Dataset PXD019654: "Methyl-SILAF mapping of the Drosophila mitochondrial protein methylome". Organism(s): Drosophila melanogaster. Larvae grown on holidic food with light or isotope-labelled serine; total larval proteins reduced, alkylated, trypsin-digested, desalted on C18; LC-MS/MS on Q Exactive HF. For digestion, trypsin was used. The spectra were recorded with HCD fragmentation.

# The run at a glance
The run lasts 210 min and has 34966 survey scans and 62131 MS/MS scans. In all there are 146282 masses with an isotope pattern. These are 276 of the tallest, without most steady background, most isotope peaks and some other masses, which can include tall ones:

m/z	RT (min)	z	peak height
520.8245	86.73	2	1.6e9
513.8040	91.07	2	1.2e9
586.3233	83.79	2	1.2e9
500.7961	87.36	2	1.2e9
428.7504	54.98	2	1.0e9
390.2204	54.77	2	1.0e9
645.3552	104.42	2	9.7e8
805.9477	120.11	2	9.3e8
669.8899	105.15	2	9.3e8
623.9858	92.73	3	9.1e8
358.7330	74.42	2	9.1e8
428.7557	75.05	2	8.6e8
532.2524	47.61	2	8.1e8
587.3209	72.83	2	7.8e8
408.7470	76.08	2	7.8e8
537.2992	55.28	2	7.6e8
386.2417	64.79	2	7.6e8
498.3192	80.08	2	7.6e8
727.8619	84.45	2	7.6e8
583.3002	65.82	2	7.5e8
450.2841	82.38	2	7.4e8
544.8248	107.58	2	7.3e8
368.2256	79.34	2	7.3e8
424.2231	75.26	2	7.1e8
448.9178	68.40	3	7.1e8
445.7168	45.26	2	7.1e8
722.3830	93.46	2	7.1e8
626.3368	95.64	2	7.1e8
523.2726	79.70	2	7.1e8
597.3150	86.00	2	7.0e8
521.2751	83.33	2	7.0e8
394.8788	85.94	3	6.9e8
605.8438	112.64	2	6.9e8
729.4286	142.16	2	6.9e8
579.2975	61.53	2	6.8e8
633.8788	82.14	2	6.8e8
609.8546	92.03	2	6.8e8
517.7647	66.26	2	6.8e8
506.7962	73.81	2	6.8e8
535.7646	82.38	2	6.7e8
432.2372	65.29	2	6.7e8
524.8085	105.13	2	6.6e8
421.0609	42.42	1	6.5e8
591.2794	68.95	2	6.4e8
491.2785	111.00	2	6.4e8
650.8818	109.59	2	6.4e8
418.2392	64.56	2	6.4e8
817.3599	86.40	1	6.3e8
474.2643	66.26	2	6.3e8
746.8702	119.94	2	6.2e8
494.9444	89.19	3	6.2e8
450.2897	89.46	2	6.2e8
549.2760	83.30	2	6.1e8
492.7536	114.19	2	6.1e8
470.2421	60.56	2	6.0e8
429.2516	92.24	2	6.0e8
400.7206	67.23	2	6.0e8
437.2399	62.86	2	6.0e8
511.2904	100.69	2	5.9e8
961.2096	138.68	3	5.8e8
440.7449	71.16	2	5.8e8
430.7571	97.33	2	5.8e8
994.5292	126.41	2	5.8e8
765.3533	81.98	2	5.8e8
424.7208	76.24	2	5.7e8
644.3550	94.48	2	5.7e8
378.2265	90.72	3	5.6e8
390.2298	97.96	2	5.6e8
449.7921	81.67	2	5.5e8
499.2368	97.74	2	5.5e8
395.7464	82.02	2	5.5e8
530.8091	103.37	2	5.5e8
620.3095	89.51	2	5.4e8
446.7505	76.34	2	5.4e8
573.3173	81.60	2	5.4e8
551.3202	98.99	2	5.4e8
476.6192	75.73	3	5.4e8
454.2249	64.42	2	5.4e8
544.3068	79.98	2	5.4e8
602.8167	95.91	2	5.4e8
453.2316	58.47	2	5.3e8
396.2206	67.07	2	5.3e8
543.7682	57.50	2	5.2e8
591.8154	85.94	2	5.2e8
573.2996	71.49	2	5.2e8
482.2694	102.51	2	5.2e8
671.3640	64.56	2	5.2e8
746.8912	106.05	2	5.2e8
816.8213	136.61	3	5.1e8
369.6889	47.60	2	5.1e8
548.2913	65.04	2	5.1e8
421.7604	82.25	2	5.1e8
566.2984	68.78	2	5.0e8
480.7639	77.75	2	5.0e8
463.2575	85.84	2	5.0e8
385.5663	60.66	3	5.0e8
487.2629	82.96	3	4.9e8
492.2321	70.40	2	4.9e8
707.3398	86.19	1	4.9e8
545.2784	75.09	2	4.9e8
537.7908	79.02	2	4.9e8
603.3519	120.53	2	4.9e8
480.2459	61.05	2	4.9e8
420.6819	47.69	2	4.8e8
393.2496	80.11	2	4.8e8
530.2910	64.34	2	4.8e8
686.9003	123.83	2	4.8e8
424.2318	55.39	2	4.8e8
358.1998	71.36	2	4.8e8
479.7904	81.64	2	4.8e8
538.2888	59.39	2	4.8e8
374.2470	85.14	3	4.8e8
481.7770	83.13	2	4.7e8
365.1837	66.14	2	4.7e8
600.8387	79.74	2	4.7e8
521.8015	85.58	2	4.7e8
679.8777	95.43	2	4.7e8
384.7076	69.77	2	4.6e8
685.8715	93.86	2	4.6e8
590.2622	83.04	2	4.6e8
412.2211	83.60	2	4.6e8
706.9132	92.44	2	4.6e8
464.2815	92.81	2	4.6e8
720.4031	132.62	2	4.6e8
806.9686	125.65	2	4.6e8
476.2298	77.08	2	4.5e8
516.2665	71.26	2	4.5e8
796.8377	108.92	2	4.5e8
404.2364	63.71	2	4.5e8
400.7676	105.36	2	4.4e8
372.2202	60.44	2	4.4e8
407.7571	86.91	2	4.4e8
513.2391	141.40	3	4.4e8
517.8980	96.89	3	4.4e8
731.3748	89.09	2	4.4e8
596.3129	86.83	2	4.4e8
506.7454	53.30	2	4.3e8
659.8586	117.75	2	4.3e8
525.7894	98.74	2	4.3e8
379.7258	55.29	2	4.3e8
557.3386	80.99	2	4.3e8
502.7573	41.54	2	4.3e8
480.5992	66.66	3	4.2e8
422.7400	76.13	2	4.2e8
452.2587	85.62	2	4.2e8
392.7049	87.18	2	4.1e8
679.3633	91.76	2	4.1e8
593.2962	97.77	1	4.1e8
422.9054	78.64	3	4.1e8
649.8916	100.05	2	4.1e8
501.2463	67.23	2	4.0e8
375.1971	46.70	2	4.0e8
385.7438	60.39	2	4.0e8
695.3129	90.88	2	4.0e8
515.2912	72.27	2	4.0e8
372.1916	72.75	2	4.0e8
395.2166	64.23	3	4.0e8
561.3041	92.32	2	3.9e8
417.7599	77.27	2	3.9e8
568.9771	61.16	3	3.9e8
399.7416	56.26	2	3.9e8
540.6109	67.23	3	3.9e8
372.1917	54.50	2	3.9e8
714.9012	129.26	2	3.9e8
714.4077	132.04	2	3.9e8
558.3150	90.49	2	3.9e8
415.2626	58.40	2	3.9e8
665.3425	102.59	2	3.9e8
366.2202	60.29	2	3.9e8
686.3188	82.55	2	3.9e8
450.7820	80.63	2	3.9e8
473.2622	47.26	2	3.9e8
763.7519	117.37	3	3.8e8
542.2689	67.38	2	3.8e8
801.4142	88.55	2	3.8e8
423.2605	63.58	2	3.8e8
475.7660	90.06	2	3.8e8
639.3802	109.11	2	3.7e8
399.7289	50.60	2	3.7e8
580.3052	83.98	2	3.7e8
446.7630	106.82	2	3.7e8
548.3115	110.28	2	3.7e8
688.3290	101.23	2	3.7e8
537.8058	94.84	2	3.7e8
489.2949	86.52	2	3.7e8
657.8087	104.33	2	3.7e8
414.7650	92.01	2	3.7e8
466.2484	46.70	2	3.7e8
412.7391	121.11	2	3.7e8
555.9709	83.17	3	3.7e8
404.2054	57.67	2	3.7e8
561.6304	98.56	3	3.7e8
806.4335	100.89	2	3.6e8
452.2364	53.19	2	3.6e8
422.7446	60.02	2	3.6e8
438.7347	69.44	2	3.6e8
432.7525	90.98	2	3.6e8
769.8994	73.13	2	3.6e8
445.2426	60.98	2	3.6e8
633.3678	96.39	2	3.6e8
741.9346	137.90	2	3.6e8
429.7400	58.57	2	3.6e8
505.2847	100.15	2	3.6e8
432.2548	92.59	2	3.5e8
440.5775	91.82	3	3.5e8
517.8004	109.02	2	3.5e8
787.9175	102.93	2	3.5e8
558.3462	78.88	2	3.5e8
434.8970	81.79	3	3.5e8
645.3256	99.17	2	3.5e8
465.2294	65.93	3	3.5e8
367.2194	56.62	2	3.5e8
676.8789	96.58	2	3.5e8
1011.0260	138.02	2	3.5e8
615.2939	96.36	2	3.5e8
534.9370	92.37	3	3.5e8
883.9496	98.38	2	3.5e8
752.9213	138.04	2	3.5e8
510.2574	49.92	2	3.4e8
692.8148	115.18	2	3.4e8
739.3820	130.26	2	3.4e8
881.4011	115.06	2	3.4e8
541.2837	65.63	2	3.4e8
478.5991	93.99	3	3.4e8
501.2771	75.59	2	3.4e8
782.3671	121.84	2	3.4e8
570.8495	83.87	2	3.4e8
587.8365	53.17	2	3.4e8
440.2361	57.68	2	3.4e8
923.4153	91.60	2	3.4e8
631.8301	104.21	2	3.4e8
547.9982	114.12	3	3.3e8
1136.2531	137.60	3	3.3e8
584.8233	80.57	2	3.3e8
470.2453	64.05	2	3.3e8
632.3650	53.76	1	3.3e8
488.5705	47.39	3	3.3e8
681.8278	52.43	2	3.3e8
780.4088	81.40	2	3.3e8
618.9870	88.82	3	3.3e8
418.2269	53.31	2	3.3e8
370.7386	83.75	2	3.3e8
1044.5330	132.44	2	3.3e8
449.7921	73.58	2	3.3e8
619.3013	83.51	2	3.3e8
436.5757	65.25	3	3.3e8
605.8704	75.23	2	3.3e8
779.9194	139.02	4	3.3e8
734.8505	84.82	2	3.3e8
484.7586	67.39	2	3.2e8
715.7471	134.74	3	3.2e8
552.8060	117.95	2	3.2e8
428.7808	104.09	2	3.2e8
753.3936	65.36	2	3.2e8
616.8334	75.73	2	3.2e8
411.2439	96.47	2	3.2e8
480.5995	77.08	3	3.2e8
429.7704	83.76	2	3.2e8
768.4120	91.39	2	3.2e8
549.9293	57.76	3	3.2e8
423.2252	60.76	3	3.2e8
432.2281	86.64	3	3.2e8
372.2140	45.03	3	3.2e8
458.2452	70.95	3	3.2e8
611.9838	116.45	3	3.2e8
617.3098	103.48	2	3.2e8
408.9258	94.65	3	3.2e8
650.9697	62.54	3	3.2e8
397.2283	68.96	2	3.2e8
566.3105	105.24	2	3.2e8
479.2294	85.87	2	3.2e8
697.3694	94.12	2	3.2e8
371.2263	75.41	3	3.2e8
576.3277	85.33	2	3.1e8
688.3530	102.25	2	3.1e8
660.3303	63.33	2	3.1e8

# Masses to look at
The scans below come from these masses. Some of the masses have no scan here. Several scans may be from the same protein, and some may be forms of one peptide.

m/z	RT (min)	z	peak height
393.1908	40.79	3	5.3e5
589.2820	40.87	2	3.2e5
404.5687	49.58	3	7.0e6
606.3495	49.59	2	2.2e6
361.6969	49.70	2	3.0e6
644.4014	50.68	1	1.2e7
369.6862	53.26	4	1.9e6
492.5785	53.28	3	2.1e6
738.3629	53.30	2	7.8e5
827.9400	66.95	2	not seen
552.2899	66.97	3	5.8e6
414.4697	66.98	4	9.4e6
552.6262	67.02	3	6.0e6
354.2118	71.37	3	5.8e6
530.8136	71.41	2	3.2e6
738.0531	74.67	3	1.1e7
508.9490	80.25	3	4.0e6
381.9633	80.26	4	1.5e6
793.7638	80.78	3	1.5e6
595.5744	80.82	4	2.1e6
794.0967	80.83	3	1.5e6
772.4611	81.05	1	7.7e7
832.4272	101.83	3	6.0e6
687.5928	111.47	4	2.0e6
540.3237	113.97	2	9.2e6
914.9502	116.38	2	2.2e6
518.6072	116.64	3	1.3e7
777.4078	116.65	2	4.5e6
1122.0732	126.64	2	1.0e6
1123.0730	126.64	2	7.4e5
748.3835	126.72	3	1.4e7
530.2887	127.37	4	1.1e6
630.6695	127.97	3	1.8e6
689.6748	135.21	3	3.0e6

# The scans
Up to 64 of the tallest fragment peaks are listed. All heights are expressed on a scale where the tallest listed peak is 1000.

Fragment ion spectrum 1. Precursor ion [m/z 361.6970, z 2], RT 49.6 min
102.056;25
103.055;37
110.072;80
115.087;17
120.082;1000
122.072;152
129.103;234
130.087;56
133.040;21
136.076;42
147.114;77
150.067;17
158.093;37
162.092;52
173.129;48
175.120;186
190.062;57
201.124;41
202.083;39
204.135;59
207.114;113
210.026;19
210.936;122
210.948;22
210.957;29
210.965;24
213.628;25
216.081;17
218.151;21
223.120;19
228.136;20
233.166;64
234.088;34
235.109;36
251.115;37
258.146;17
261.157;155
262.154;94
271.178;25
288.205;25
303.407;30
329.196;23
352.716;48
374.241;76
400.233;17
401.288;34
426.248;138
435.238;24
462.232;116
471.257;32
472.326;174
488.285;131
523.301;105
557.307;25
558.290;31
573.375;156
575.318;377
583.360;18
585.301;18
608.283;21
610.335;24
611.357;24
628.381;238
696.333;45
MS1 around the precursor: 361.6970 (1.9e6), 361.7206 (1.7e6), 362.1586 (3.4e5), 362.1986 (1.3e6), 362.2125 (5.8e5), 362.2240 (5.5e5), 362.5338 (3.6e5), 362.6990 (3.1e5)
Best hit: FSNLGGK
Reliability: 99%
Identified fragments:
120.082,Imm-F
575.318,y6
129.103,y1-H2O
261.157,y3
488.285,y5
462.232,b4
207.114,a2
147.114,y1
374.241,y4
204.135,y2
130.087,y1-NH3
202.083,int(SN)
235.109,b2
471.257,y5-NH3
558.290,y6-NH3
557.307,y6-H2O
228.136,int(NL)
Probable second peptide in the scan: ISPPGPR, charge 2, m/z 362.21; its peaks: y1 175.120, b2 201.124, y3 329.196, y4 426.248, y5 523.301, y6 610.335

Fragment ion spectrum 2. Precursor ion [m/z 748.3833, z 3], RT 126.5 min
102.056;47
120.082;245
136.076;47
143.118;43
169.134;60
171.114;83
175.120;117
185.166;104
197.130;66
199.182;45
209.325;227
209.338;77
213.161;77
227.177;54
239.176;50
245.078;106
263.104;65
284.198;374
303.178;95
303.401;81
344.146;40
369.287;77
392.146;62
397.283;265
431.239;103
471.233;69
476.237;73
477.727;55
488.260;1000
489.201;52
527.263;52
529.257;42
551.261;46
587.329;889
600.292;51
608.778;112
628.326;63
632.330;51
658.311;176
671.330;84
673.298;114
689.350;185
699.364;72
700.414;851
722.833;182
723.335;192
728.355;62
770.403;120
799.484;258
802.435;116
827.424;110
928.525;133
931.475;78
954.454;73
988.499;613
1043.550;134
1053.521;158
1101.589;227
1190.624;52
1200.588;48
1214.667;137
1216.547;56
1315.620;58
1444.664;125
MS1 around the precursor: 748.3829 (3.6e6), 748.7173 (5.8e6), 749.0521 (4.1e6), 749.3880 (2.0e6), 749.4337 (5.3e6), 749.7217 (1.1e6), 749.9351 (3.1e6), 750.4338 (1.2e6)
Best hit: VPFFHAAGPEFDEVLVGQGAR
Reliability: 99%
Identified fragments:
488.260,y5
587.329,y6
700.414,y7
799.484,y8
120.082,Imm-F
723.335,b13²⁺ M+1
722.833,b13²⁺
658.311,b12²⁺
1053.521,b10
1043.550,y10
928.525,y9
1444.664,b13
770.403,b7
175.120,y1
827.424,b8
245.078,int(DE)
185.166,int(VL-CO)
431.239,y4
303.178,y3
671.330,int(PFFHAA)
213.161,int(VL)
699.364,b6
471.233,y5-NH3
197.130,b2
263.104,int(FD)
628.326,b5
392.146,int(EFD)
169.134,a2
1315.620,b12
1190.624,y11
527.263,b10²⁺
489.201,int(PEFD)
600.292,int(PFFHA)
1200.588,b11
102.056,Imm-E
529.257,int(PFFH)
344.146,int(DEV)

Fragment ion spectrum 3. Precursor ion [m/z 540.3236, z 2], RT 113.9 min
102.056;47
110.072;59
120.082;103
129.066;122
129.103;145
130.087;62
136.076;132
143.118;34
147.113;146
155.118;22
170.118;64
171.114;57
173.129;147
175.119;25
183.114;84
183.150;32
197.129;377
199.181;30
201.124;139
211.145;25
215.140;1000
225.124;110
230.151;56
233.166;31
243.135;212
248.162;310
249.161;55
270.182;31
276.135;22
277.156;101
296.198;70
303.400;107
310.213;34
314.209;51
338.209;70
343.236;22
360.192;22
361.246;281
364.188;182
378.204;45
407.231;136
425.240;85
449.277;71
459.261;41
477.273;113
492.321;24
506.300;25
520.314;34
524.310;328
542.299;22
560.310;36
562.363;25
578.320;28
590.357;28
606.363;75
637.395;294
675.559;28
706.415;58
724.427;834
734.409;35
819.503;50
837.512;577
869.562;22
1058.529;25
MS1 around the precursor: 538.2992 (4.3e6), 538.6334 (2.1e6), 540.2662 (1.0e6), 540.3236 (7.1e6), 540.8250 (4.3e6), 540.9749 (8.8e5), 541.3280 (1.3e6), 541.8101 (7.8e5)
Best hit: EILSLYLTK
Reliability: 99%
Identified fragments:
215.140,a2
724.427,y6
837.512,y7
524.310,y4
248.162,y2
637.395,y5
361.246,y3
243.135,b2
364.188,int(SLY)
173.129,int(LS-CO)
147.113,y1
129.103,y1-H2O
201.124,int(LS)
136.076,Imm-Y
477.273,int(LSLY)
225.124,b2-H2O
277.156,int(LY)
425.240,b4-H2O
183.114,int(LS-H2O)
338.209,b3-H2O
296.198,int(ILS-H2O)
130.087,y1-NH3
706.415,y6-H2O
230.151,y2-H2O
249.161,int(LY-CO)
314.209,int(ILS)
819.503,y7-H2O
102.056,a1
378.204,int(YLT)
506.300,y4-H2O
343.236,y3-H2O
360.192,int(YLT-H2O)

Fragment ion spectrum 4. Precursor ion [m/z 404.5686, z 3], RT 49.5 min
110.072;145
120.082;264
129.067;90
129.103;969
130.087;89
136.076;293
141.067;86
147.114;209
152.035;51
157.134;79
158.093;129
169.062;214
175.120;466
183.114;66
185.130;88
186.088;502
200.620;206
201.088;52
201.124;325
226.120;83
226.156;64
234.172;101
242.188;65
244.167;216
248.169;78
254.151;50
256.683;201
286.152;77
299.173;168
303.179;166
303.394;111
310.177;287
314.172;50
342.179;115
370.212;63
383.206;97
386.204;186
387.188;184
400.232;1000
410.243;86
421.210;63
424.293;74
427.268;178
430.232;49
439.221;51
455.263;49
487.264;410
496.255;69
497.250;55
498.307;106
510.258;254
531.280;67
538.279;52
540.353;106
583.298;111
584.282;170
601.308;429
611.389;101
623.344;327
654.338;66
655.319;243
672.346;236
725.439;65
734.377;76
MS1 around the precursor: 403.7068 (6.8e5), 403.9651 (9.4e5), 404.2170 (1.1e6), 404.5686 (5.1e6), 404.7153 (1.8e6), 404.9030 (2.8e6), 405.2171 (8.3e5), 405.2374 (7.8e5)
Best hit: LKNALANSPQR
Reliability: 98%
Identified fragments:
400.232,y3
175.120,y1
601.308,y5
487.264,y4
655.319,y6-NH3
672.346,y6
200.620,y3²⁺
386.204,int(LANS)
427.268,b4
584.282,y5-NH3
299.173,int(NAL)
303.179,y2
158.093,y1-NH3
583.298,y5-H2O
540.353,b5
611.389,b6
383.206,y3-NH3
410.243,b4-NH3
286.152,y2-NH3
654.338,y6-H2O
725.439,b7
242.188,b2
370.212,int(NALA)
455.263,b9²⁺

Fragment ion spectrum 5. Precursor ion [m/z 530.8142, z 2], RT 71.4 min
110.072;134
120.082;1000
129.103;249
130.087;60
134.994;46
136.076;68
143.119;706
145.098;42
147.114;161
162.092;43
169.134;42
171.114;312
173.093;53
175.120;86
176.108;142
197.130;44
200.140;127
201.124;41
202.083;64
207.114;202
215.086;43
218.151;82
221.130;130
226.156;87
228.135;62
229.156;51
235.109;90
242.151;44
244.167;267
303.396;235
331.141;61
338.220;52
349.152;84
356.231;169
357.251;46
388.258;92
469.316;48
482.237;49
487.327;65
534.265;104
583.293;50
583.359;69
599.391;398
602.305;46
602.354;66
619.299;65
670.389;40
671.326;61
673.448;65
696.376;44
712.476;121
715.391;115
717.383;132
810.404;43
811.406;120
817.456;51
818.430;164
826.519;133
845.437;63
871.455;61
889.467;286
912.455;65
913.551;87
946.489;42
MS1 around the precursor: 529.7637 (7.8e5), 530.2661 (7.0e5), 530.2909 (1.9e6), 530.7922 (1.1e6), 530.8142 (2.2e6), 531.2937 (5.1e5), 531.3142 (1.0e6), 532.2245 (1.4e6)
Relative to scan 1, this peptide measures about 338.23 Da heavier. Recurring here: that scan's b2 and y1. Shifted by that mass: scan 1's y3 to 599.391 (y6 here), y4 to 712.476 (y7 here), y5 to 826.519 (y8 here), y6 to 913.551 (y9 here).
Best hit: FSNLGGKLPK
Reliability: 99%
Identified fragments:
120.082,Imm-F
599.391,y6
244.167,y2
129.103,y1-H2O
207.114,a2
356.231,int(LGGK)
147.114,y1
826.519,y8
712.476,y7
235.109,b2
226.156,y2-H2O
913.551,y9
349.152,b3
228.135,int(LGG)
331.141,b3-H2O
130.087,y1-NH3
817.456,b8
357.251,y3

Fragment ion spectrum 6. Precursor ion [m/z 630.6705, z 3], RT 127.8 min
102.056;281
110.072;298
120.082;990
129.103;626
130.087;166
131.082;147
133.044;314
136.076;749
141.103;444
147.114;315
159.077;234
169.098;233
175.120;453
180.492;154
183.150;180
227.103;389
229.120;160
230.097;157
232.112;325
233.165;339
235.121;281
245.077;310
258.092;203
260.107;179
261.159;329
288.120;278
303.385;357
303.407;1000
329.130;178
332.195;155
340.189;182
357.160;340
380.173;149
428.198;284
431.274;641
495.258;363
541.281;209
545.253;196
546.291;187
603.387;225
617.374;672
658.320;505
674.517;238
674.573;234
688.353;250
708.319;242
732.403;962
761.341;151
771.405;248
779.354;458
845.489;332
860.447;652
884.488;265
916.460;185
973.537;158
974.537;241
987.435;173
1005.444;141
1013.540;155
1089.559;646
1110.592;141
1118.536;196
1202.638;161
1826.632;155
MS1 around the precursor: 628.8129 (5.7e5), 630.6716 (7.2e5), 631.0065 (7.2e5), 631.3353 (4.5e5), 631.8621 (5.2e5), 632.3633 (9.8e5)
Best hit: APC[+57.0215]VIFIDEIDSVGAKR
Reliability: 99%
Identified fragments:
120.082,Imm-F
732.403,y7
617.374,y6
1089.559,y10
431.274,y4
175.120,y1
141.103,a2
357.160,int(PC[+57.0215]V)
845.489,y8
133.044,Imm-C(cam)
428.198,b4
102.056,Imm-E
688.353,b6
974.537,y9
169.098,b2
541.281,b5
916.460,b8
329.130,b3
1202.638,y11
Probable second peptide in the scan: HPYFYAPELLYYANK, charge 3, m/z 630.32; its peaks: y1 147.114, b2 235.121, y2 261.159, y3 332.195, y4 495.258, b4 545.253, y5 658.320, b5 708.319, y6 771.405, b6 779.354, y7 884.488, y8 1013.540, y9 1110.592, b9 1118.536

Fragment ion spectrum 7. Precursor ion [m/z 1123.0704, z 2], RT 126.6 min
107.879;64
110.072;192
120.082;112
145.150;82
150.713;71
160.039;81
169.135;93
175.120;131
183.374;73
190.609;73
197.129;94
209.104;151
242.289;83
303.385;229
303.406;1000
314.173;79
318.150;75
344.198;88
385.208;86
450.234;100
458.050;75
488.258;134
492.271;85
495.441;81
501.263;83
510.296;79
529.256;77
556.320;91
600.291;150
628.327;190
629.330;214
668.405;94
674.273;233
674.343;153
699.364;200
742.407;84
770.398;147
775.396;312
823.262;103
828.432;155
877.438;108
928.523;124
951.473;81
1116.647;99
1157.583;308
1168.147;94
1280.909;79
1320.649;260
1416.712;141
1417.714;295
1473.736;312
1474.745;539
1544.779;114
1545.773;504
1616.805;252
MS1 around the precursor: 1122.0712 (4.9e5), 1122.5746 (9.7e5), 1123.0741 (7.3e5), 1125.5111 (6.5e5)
Best hit: VPFFHAAGPEFDEVLVGQGAR via the M+2 peak
Reliability: 90%
Identified fragments:
1474.745,y14 M+1
1545.773,y15 M+1
1473.736,y14
1417.714,y13 M+1
629.330,b5 M+1
699.364,b6
110.072,Imm-H
628.327,b5
600.291,int(PFFHA)
770.398,b7
1416.712,y13
488.258,y5
175.120,y1
928.523,y9
1544.779,y15
120.082,Imm-F
197.129,b2
169.135,a2
344.198,b3
742.407,a7
529.256,int(PFFH)

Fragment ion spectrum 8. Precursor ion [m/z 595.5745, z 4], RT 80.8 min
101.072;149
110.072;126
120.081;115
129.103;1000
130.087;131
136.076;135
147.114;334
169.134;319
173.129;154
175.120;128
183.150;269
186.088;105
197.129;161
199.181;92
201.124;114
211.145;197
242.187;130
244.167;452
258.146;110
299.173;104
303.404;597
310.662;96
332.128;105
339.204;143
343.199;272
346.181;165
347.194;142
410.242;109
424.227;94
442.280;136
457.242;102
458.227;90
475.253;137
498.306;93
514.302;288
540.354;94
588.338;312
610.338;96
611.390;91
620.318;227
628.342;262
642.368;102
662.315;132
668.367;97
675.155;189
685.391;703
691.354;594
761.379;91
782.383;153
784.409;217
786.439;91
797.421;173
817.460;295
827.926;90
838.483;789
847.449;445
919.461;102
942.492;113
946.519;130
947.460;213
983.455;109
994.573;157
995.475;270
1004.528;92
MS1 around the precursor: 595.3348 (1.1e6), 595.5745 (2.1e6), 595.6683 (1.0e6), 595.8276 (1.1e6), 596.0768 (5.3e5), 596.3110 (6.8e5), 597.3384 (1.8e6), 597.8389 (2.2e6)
Compared with scan 4, this peptide measures about 1167.58 Da heavier. The peaks in common include that scan's b2, b5 and b6. Moved by the same mass, divided by the ion's charge: scan 4's y3²⁺ to 784.409 (y14²⁺ here).
Best hit: LKNALANSPQRLDGDTPLQAEK
Reliability: 99%
Identified fragments:
129.103,y1-H2O
685.391,y6
147.114,y1
588.338,y5
343.199,y6²⁺
784.409,y14²⁺
797.421,b15²⁺
101.072,Imm-Q
339.204,b3-NH3
347.194,y3
475.253,y4
130.087,y1-NH3
242.187,b2
258.146,y2-H2O
410.242,b4-NH3
299.173,int(NAL)
457.242,y4-H2O
668.367,y6-NH3
610.338,int(PQRLD)
540.354,b5
611.390,b6
786.439,y7
458.227,y4-NH3
827.926,y15²⁺

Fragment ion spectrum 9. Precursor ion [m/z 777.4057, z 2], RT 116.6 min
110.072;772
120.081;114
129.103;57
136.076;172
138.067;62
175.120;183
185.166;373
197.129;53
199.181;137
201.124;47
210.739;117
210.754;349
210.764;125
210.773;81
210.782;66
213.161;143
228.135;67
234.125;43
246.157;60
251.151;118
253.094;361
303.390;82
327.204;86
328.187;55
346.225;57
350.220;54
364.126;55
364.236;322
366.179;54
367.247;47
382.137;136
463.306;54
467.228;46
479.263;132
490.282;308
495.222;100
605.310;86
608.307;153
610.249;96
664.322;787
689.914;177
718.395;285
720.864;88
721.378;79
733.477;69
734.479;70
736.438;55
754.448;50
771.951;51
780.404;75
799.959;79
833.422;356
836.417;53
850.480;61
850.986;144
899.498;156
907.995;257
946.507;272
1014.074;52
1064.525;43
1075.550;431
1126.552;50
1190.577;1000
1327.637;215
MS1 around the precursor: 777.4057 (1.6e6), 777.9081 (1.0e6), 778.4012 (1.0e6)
Best hit: ILHDEIDLDMLAR
Reliability: 99%
Identified fragments:
1190.577,y10
664.322,y11²⁺
110.072,Imm-H
1075.550,y9
253.094,int(HD)
833.422,y7
364.236,b3
490.282,y4
718.395,y6
946.507,y8
1327.637,y11
175.120,y1
608.307,b5
199.181,a2
382.137,int(HDE)
479.263,b4
251.151,int(LH)
495.222,int(LHDE)
720.864,y12²⁺
605.310,y5
246.157,y2
346.225,b3-H2O
364.126,int(HDE-H2O)
366.179,int(LHD)
836.417,b7
1064.525,b9

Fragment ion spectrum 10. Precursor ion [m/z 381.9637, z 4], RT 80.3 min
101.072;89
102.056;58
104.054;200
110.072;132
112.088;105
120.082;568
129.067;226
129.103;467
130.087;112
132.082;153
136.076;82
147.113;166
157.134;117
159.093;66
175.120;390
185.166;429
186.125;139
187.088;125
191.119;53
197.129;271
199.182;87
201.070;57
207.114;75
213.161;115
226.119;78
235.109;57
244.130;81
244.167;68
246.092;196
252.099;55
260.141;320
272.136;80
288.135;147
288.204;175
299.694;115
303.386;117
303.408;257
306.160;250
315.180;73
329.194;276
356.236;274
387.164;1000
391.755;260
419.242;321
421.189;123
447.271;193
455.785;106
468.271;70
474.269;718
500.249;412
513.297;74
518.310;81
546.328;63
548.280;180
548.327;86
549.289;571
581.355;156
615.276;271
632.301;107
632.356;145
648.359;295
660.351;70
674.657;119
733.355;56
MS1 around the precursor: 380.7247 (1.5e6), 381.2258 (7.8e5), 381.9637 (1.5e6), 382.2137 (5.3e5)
Best hit: RDDLDQALLRPGR
Reliability: 99%
Identified fragments:
387.164,b3
500.249,b4
175.120,y1
329.194,y3
356.236,y6²⁺
615.276,b5
391.755,y7²⁺
447.271,y8-NH3²⁺
581.355,y5-NH3
299.694,y5²⁺
455.785,y8²⁺
112.088,Imm-R-NH3
101.072,Imm-Q
272.136,b2
513.297,y9²⁺
468.271,y4-NH3

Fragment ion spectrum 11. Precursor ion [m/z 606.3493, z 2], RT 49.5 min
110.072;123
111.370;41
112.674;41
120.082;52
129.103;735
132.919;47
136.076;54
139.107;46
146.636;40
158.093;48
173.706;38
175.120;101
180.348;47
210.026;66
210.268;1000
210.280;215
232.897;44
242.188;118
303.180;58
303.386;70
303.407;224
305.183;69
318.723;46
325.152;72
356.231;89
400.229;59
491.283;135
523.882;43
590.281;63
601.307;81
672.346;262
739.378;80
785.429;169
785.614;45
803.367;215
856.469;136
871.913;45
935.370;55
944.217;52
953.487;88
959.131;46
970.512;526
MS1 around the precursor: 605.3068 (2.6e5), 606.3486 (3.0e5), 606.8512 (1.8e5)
The same neutral mass as scan 4, at another charge and at about the same time. Shared peaks include that scan's b2, y1, y2, y3, y5 and y6.
Best hit: LKNALANSPQR
Reliability: 99%
Identified fragments:
970.512,y9
672.346,y6
785.429,y7
856.469,y8
242.188,b2
175.120,y1
356.231,b3
953.487,y9-NH3
601.307,y5
400.229,y3
303.180,y2
158.093,y1-NH3

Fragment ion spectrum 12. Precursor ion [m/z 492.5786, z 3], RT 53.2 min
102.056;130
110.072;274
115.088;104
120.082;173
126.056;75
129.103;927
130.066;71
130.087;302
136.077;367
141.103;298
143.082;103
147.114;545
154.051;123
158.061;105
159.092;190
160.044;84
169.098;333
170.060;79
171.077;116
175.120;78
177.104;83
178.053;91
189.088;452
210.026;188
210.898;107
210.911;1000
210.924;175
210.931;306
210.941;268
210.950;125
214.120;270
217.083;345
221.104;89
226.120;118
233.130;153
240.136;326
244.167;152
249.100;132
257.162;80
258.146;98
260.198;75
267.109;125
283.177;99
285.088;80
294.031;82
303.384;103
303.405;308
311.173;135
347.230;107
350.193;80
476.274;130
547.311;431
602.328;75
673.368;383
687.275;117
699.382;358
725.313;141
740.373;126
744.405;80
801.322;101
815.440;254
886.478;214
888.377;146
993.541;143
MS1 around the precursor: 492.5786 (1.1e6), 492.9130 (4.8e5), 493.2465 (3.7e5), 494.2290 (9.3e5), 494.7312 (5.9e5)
Best hit: SEEHGFNKAESLK
Reliability: 99%
Identified fragments:
129.103,y1-H2O
147.114,y1
189.088,a2
547.311,y5
217.083,b2
130.087,y1-NH3
110.072,Imm-H
120.082,Imm-F
993.541,y9
476.274,y4
102.056,Imm-E
687.275,b6
347.230,y3
801.322,b7
260.198,y2

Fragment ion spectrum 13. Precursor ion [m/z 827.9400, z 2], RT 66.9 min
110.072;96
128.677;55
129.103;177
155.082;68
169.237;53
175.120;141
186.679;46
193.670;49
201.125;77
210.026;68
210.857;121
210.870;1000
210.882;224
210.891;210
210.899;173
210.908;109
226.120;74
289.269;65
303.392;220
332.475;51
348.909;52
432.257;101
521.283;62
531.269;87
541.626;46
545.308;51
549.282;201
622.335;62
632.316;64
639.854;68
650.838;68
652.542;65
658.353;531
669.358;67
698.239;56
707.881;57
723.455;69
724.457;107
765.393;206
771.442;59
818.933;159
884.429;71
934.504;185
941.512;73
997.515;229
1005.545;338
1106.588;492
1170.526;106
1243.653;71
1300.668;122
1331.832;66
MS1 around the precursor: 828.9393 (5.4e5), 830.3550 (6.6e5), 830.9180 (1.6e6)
Best hit: GPSLGHTAYIPEKER
Reliability: 90%
Identified fragments:
658.353,y5
1106.588,y9
1005.545,y8
997.515,b10
549.282,b6
934.504,y7
818.933,prec-H2O²⁺
175.120,y1
1300.668,y11
432.257,y3
110.072,Imm-H
531.269,b6-H2O
201.125,int(SL)
1243.653,y10
884.429,b9
155.082,b2
650.838,y11²⁺
632.316,b7-H2O
622.335,y10²⁺
521.283,a6
771.442,y6

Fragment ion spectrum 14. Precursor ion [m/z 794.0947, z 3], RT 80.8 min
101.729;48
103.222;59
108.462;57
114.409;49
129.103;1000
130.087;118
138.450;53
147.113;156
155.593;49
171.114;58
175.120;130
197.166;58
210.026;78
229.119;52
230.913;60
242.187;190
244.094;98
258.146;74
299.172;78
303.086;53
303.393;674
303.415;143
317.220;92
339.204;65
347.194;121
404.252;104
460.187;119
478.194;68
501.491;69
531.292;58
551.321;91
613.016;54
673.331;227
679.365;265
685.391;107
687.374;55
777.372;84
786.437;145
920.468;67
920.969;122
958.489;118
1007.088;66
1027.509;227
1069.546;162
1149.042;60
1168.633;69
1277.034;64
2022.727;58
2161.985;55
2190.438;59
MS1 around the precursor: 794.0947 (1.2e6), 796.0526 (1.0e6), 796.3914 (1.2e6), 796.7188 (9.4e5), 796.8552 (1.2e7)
Best hit: LKNALANSPQRLDGDTPLQAEK via the M+1 peak
Reliability: 90%
Identified fragments:
129.103,y1-H2O
242.187,b2
1069.546,y20²⁺
147.113,y1
786.437,y7
920.969,y17²⁺ M+1
347.194,y3
958.489,y9
130.087,y1-NH3
685.391,y6
299.172,int(NAL)
258.146,y2-H2O
920.468,y17²⁺
339.204,b3-NH3

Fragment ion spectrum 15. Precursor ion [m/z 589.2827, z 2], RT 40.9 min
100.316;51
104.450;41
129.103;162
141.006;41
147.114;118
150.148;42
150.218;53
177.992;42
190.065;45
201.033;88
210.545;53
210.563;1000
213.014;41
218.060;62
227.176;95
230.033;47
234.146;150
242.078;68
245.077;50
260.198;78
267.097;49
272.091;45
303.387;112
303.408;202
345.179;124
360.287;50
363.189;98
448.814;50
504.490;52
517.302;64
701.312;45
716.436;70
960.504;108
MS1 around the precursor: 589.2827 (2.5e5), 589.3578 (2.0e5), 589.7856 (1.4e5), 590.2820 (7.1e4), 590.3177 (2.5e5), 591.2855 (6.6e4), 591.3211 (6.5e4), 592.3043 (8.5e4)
Best hit: GC[+57.0215]DEAKQELK
Reliability: 99%
Identified fragments:
129.103,y1-H2O
147.114,y1
960.504,y8
260.198,y2
716.436,y6
517.302,y4
218.060,b2
190.065,a2

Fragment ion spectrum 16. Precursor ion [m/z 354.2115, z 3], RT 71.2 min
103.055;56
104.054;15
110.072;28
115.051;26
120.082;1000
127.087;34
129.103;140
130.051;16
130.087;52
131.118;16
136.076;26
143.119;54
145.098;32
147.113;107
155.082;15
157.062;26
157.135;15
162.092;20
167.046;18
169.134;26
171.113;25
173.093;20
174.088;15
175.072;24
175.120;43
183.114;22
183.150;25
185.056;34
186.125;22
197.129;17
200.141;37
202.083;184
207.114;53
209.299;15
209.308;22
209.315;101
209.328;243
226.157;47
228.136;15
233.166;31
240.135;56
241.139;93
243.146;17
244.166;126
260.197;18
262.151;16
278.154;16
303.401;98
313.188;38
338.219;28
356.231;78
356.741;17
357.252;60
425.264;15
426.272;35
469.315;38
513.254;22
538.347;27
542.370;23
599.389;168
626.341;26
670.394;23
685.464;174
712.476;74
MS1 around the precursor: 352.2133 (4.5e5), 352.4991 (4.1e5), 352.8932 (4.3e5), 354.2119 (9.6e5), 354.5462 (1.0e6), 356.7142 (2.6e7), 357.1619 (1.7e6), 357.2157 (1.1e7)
Same neutral mass as scan 5, at another charge and at about the same time. Recurring here: scan 5's y1, y2, y3, y6 and y7.
Best hit: FSNLGGKLPK
Reliability: 99%
Identified fragments:
120.082,Imm-F
202.083,int(SN)
599.389,y6
129.103,y1-H2O
244.166,y2
147.113,y1
356.231,int(LGGK)
712.476,y7
357.252,y3
143.119,int(LG-CO)
207.114,a2
130.087,y1-NH3
226.157,y2-H2O
200.141,int(NL-CO)
115.051,int(GG)
171.113,int(LG)
542.370,y5
186.125,int(GK)
243.146,int(GGK)
356.741,y7²⁺
174.088,int(SN-CO)
228.136,int(NL)

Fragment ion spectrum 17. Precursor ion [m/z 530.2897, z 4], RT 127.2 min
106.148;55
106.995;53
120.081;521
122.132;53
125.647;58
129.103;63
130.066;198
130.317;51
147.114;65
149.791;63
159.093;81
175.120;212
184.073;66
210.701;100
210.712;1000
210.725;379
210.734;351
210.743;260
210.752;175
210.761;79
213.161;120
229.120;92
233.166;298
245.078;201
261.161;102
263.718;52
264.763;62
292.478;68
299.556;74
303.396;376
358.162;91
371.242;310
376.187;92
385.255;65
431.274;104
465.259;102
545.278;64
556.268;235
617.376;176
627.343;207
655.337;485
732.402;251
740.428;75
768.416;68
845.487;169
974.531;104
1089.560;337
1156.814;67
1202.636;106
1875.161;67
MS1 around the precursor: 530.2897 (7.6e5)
Best hit: ARAPC[+57.0215]VIFIDEIDSVGAKR via the M+1 peak
Reliability: 99%
Identified fragments:
120.081,Imm-F
655.337,b6
1089.560,y10
732.402,y7
556.268,b5
175.120,y1
627.343,a6
617.376,y6
845.487,y8
1202.636,y11
974.531,y9
431.274,y4
376.187,int(FID)
358.162,int(IDE)
740.428,a7
768.416,b7
545.278,y10²⁺

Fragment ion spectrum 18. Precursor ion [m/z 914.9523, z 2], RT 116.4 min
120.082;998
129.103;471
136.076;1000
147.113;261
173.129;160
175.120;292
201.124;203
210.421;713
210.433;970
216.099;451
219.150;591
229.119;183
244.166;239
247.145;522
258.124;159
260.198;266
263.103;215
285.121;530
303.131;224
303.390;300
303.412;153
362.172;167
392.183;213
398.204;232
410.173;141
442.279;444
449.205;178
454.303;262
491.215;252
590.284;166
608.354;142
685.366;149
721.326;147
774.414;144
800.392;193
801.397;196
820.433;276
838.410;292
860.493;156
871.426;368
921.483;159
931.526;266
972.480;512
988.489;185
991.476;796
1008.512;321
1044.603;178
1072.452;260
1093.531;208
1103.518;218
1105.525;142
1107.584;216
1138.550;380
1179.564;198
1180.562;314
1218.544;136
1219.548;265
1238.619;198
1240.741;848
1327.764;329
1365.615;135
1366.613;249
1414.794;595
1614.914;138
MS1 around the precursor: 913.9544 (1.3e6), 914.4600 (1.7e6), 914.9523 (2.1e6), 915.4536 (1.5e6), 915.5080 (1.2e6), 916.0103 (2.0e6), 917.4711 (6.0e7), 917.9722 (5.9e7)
Best hit: FDVEVMVSTPDFTGRK via the M+1 peak
Reliability: 99%
Identified fragments:
120.082,Imm-F
129.103,y1-H2O
1008.512,y9
820.433,y7
147.113,y1
491.215,b4
1107.584,y10
263.103,b2
1238.619,y11
362.172,b3
590.284,b5
921.483,y8
721.326,b6
608.354,y5
1105.525,b10

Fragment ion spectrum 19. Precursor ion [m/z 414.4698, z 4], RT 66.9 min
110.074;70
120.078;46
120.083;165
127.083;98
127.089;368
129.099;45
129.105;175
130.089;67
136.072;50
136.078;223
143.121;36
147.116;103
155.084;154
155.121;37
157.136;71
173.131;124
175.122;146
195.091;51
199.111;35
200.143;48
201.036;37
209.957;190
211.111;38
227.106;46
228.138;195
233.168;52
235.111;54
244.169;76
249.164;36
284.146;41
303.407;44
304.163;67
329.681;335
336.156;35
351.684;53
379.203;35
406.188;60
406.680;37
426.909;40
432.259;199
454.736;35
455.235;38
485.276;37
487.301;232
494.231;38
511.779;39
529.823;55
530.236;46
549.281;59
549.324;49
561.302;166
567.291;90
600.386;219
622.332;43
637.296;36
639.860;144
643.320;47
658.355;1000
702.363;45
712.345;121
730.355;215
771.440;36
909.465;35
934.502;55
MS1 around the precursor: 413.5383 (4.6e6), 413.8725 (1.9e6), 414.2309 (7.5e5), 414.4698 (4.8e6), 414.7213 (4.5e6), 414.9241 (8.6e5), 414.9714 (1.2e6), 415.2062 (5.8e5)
Same neutral mass as scan 13, at another charge and at about the same time. Shared peaks include scan 13's b2, b6, y1, y3, y5, y6, y7 and y10²⁺.
Best hit: GPSLGHTAYIPEKER
Reliability: 99%
Identified fragments:
658.355,y5
329.681,y5²⁺
136.078,Imm-Y
432.259,y3
561.302,y4
155.084,b2
175.122,y1
110.074,Imm-H
304.163,y2
549.281,b6
934.502,y7
622.332,y10²⁺
771.440,y6
336.156,int(TAY)

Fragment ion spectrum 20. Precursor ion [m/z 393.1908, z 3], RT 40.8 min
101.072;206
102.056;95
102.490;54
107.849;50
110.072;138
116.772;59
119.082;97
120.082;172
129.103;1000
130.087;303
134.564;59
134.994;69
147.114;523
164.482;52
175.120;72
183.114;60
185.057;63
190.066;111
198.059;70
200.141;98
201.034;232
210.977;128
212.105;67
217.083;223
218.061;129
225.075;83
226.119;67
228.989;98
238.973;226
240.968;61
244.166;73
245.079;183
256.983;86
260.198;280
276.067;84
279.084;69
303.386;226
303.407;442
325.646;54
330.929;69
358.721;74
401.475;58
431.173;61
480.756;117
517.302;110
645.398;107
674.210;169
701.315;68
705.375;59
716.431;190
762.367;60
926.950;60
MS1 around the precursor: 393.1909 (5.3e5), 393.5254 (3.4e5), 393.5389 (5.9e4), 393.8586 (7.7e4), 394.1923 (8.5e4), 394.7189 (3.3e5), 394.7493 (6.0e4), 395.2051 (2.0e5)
The same neutral mass as scan 15, in a different charge state and at about the same time. The peaks in common include scan 15's b2, y1, y2, y4 and y6.
Best hit: GC[+57.0215]DEAKQELK
Reliability: 99%
Identified fragments:
129.103,y1-H2O
147.114,y1
130.087,y1-NH3
260.198,y2
101.072,Imm-Q
716.431,y6
218.061,b2
480.756,y8²⁺
190.066,a2
517.302,y4
645.398,y5
102.056,Imm-E
358.721,y6²⁺

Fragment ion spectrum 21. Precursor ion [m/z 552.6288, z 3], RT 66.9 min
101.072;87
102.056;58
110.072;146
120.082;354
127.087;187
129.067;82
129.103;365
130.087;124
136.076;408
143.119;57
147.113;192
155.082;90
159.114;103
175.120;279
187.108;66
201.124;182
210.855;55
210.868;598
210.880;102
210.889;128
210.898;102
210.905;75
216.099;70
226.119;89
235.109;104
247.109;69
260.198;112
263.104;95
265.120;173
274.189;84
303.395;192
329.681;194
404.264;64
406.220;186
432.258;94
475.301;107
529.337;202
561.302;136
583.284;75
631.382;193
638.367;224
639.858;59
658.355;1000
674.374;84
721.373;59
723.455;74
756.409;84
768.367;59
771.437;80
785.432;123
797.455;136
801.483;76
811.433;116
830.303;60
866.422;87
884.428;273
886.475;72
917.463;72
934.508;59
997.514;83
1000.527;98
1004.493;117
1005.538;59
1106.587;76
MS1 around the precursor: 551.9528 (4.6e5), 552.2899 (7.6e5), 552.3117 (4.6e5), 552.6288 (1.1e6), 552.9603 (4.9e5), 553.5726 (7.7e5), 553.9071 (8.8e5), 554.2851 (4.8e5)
Best hit: GPSLGHTAYIPEKER via the M+1 peak
Reliability: 99%
Identified fragments:
658.355,y5
136.076,Imm-Y
175.120,y1
884.428,b9
329.681,y5²⁺
127.087,a2
110.072,Imm-H
561.302,y4
432.258,y3
155.082,b2
866.422,b9-H2O
997.514,b10
771.437,y6
1106.587,y9
721.373,b8
1005.538,y8
934.508,y7
102.056,Imm-E

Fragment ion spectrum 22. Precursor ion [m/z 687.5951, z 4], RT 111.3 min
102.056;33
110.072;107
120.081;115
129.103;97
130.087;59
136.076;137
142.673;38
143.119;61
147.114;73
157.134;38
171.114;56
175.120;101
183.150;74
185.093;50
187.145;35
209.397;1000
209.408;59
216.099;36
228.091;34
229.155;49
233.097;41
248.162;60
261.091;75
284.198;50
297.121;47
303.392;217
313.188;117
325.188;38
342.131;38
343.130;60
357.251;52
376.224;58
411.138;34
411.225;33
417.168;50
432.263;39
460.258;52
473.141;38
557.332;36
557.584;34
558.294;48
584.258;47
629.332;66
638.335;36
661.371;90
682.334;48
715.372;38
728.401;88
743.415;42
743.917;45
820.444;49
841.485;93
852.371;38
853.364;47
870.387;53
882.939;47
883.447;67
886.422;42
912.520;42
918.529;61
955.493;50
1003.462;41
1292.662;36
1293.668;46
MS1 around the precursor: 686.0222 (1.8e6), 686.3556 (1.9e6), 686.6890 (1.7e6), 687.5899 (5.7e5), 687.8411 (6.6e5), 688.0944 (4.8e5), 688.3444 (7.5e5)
Best hit: LPDEEANTITAYHEGGHAIVAFYTK
Reliability: 99%
Identified fragments:
136.076,Imm-Y
120.081,Imm-F
110.072,Imm-H
129.103,y1-H2O
841.485,y7
728.401,y6
183.150,a2
147.114,y1
883.447,y16²⁺ M+1
629.332,y5
248.162,y2
130.087,y1-NH3
870.387,b8
284.198,int(AIV)
558.294,y4
853.364,b8-NH3
882.939,y16²⁺
584.258,b5
1293.668,y12 M+1
912.520,y8
715.372,y13²⁺
852.371,b8-H2O
342.131,int(PDE)
1292.662,y12
411.225,y3
102.056,Imm-E

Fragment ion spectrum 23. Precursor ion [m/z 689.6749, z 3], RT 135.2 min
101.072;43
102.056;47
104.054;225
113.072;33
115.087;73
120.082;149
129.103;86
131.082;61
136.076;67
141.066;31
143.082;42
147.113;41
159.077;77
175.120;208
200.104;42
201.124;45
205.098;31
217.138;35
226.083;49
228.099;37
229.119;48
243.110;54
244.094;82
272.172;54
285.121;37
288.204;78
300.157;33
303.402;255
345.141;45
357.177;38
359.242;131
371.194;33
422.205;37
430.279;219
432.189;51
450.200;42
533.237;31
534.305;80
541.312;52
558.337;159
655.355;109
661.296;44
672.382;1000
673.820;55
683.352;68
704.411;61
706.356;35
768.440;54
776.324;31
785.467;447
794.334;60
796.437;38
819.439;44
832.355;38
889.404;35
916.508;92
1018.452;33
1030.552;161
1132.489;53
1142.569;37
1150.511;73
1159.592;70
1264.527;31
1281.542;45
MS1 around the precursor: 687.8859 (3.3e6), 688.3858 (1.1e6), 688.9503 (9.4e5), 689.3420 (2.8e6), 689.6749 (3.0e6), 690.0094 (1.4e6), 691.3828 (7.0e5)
Best hit: GTSGFTGADLENMINQAALR via the M+1 peak
Reliability: 99%
Identified fragments:
672.382,y6
785.467,y7
104.054,Imm-M
430.279,y4
175.120,y1
1030.552,y9
558.337,y5
120.082,Imm-F
359.242,y3
655.355,y6-NH3
916.508,y8
244.094,int(EN)
288.204,y2
159.077,b2
115.087,int(AA-CO)
1150.511,b12
1159.592,y10
131.082,a2
794.334,b9
768.440,y7-NH3
243.110,int(NQ)
1132.489,b12-H2O
541.312,y5-NH3
432.189,b5-H2O
226.083,int(EN-H2O)
229.119,int(DL)
102.056,Imm-E
201.124,int(DL-CO)
345.141,int(TGAD)
1281.542,b13
661.296,b8-H2O
101.072,Imm-Q
143.082,int(AA)
200.104,int(QA)
450.200,b5
357.177,int(LEN)
1142.569,y10-NH3
285.121,b4-H2O
422.205,a5
228.099,b3-H2O
889.404,b10-H2O
1018.452,b11-H2O
300.157,int(ADL)
1264.527,b13-NH3
776.324,b9-H2O
205.098,int(GF)
141.066,b2-H2O
533.237,b6-H2O

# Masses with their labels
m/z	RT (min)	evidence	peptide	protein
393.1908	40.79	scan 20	GC[+57.0215]DEAKQELK	YME1L
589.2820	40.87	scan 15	GC[+57.0215]DEAKQELK	YME1L
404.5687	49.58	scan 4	LKNALANSPQR	YME1L
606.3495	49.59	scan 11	LKNALANSPQR	YME1L
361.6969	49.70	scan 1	FSNLGGK	YME1L
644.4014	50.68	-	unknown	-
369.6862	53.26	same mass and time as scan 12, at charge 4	SEEHGFNKAESLK	YME1L
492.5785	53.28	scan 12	SEEHGFNKAESLK	YME1L
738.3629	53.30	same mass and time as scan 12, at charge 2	SEEHGFNKAESLK	YME1L
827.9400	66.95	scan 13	GPSLGHTAYIPEKER	YME1L
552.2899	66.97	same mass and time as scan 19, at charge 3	GPSLGHTAYIPEKER	YME1L
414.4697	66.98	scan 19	GPSLGHTAYIPEKER	YME1L
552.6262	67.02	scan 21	GPSLGHTAYIPEKER via the M+1 peak	YME1L
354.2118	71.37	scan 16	FSNLGGKLPK	YME1L
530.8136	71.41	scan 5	FSNLGGKLPK	YME1L
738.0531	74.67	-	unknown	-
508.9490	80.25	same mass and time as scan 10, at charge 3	RDDLDQALLRPGR	YME1L
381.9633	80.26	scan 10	RDDLDQALLRPGR	YME1L
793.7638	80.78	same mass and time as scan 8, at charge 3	LKNALANSPQRLDGDTPLQAEK	YME1L
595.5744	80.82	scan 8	LKNALANSPQRLDGDTPLQAEK	YME1L
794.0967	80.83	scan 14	LKNALANSPQRLDGDTPLQAEK via the M+1 peak	YME1L
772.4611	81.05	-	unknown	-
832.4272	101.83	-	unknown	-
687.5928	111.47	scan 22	LPDEEANTITAYHEGGHAIVAFYTK	YME1L
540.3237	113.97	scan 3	EILSLYLTK	YME1L
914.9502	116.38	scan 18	FDVEVMVSTPDFTGRK via the M+1 peak	YME1L
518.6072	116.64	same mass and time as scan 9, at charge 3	ILHDEIDLDMLAR	YME1L
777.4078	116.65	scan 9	ILHDEIDLDMLAR	YME1L
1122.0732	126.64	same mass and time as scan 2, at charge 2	VPFFHAAGPEFDEVLVGQGAR	YME1L
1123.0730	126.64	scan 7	VPFFHAAGPEFDEVLVGQGAR via the M+2 peak	YME1L
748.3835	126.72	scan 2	VPFFHAAGPEFDEVLVGQGAR	YME1L
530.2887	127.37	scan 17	ARAPC[+57.0215]VIFIDEIDSVGAKR via the M+1 peak	YME1L
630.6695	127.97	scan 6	APC[+57.0215]VIFIDEIDSVGAKR	YME1L
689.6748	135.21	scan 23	GTSGFTGADLENMINQAALR via the M+1 peak	YME1L

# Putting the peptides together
- Scans 1, 2, 3, 4, 5, 6, 7, 8, 9, 10, 11, 12, 13, 14, 15, 16, 17, 18, 19, 20, 21, 22 and 23: 16 peptides of ATP-dependent zinc metalloprotease YME1L (YME1L, F3YDF1). These scans cover residues 188-209, 217-229, 308-317, 329-338, 363-383, 394-412, 450-520, 551-575 and 589-603 of its 740 residues.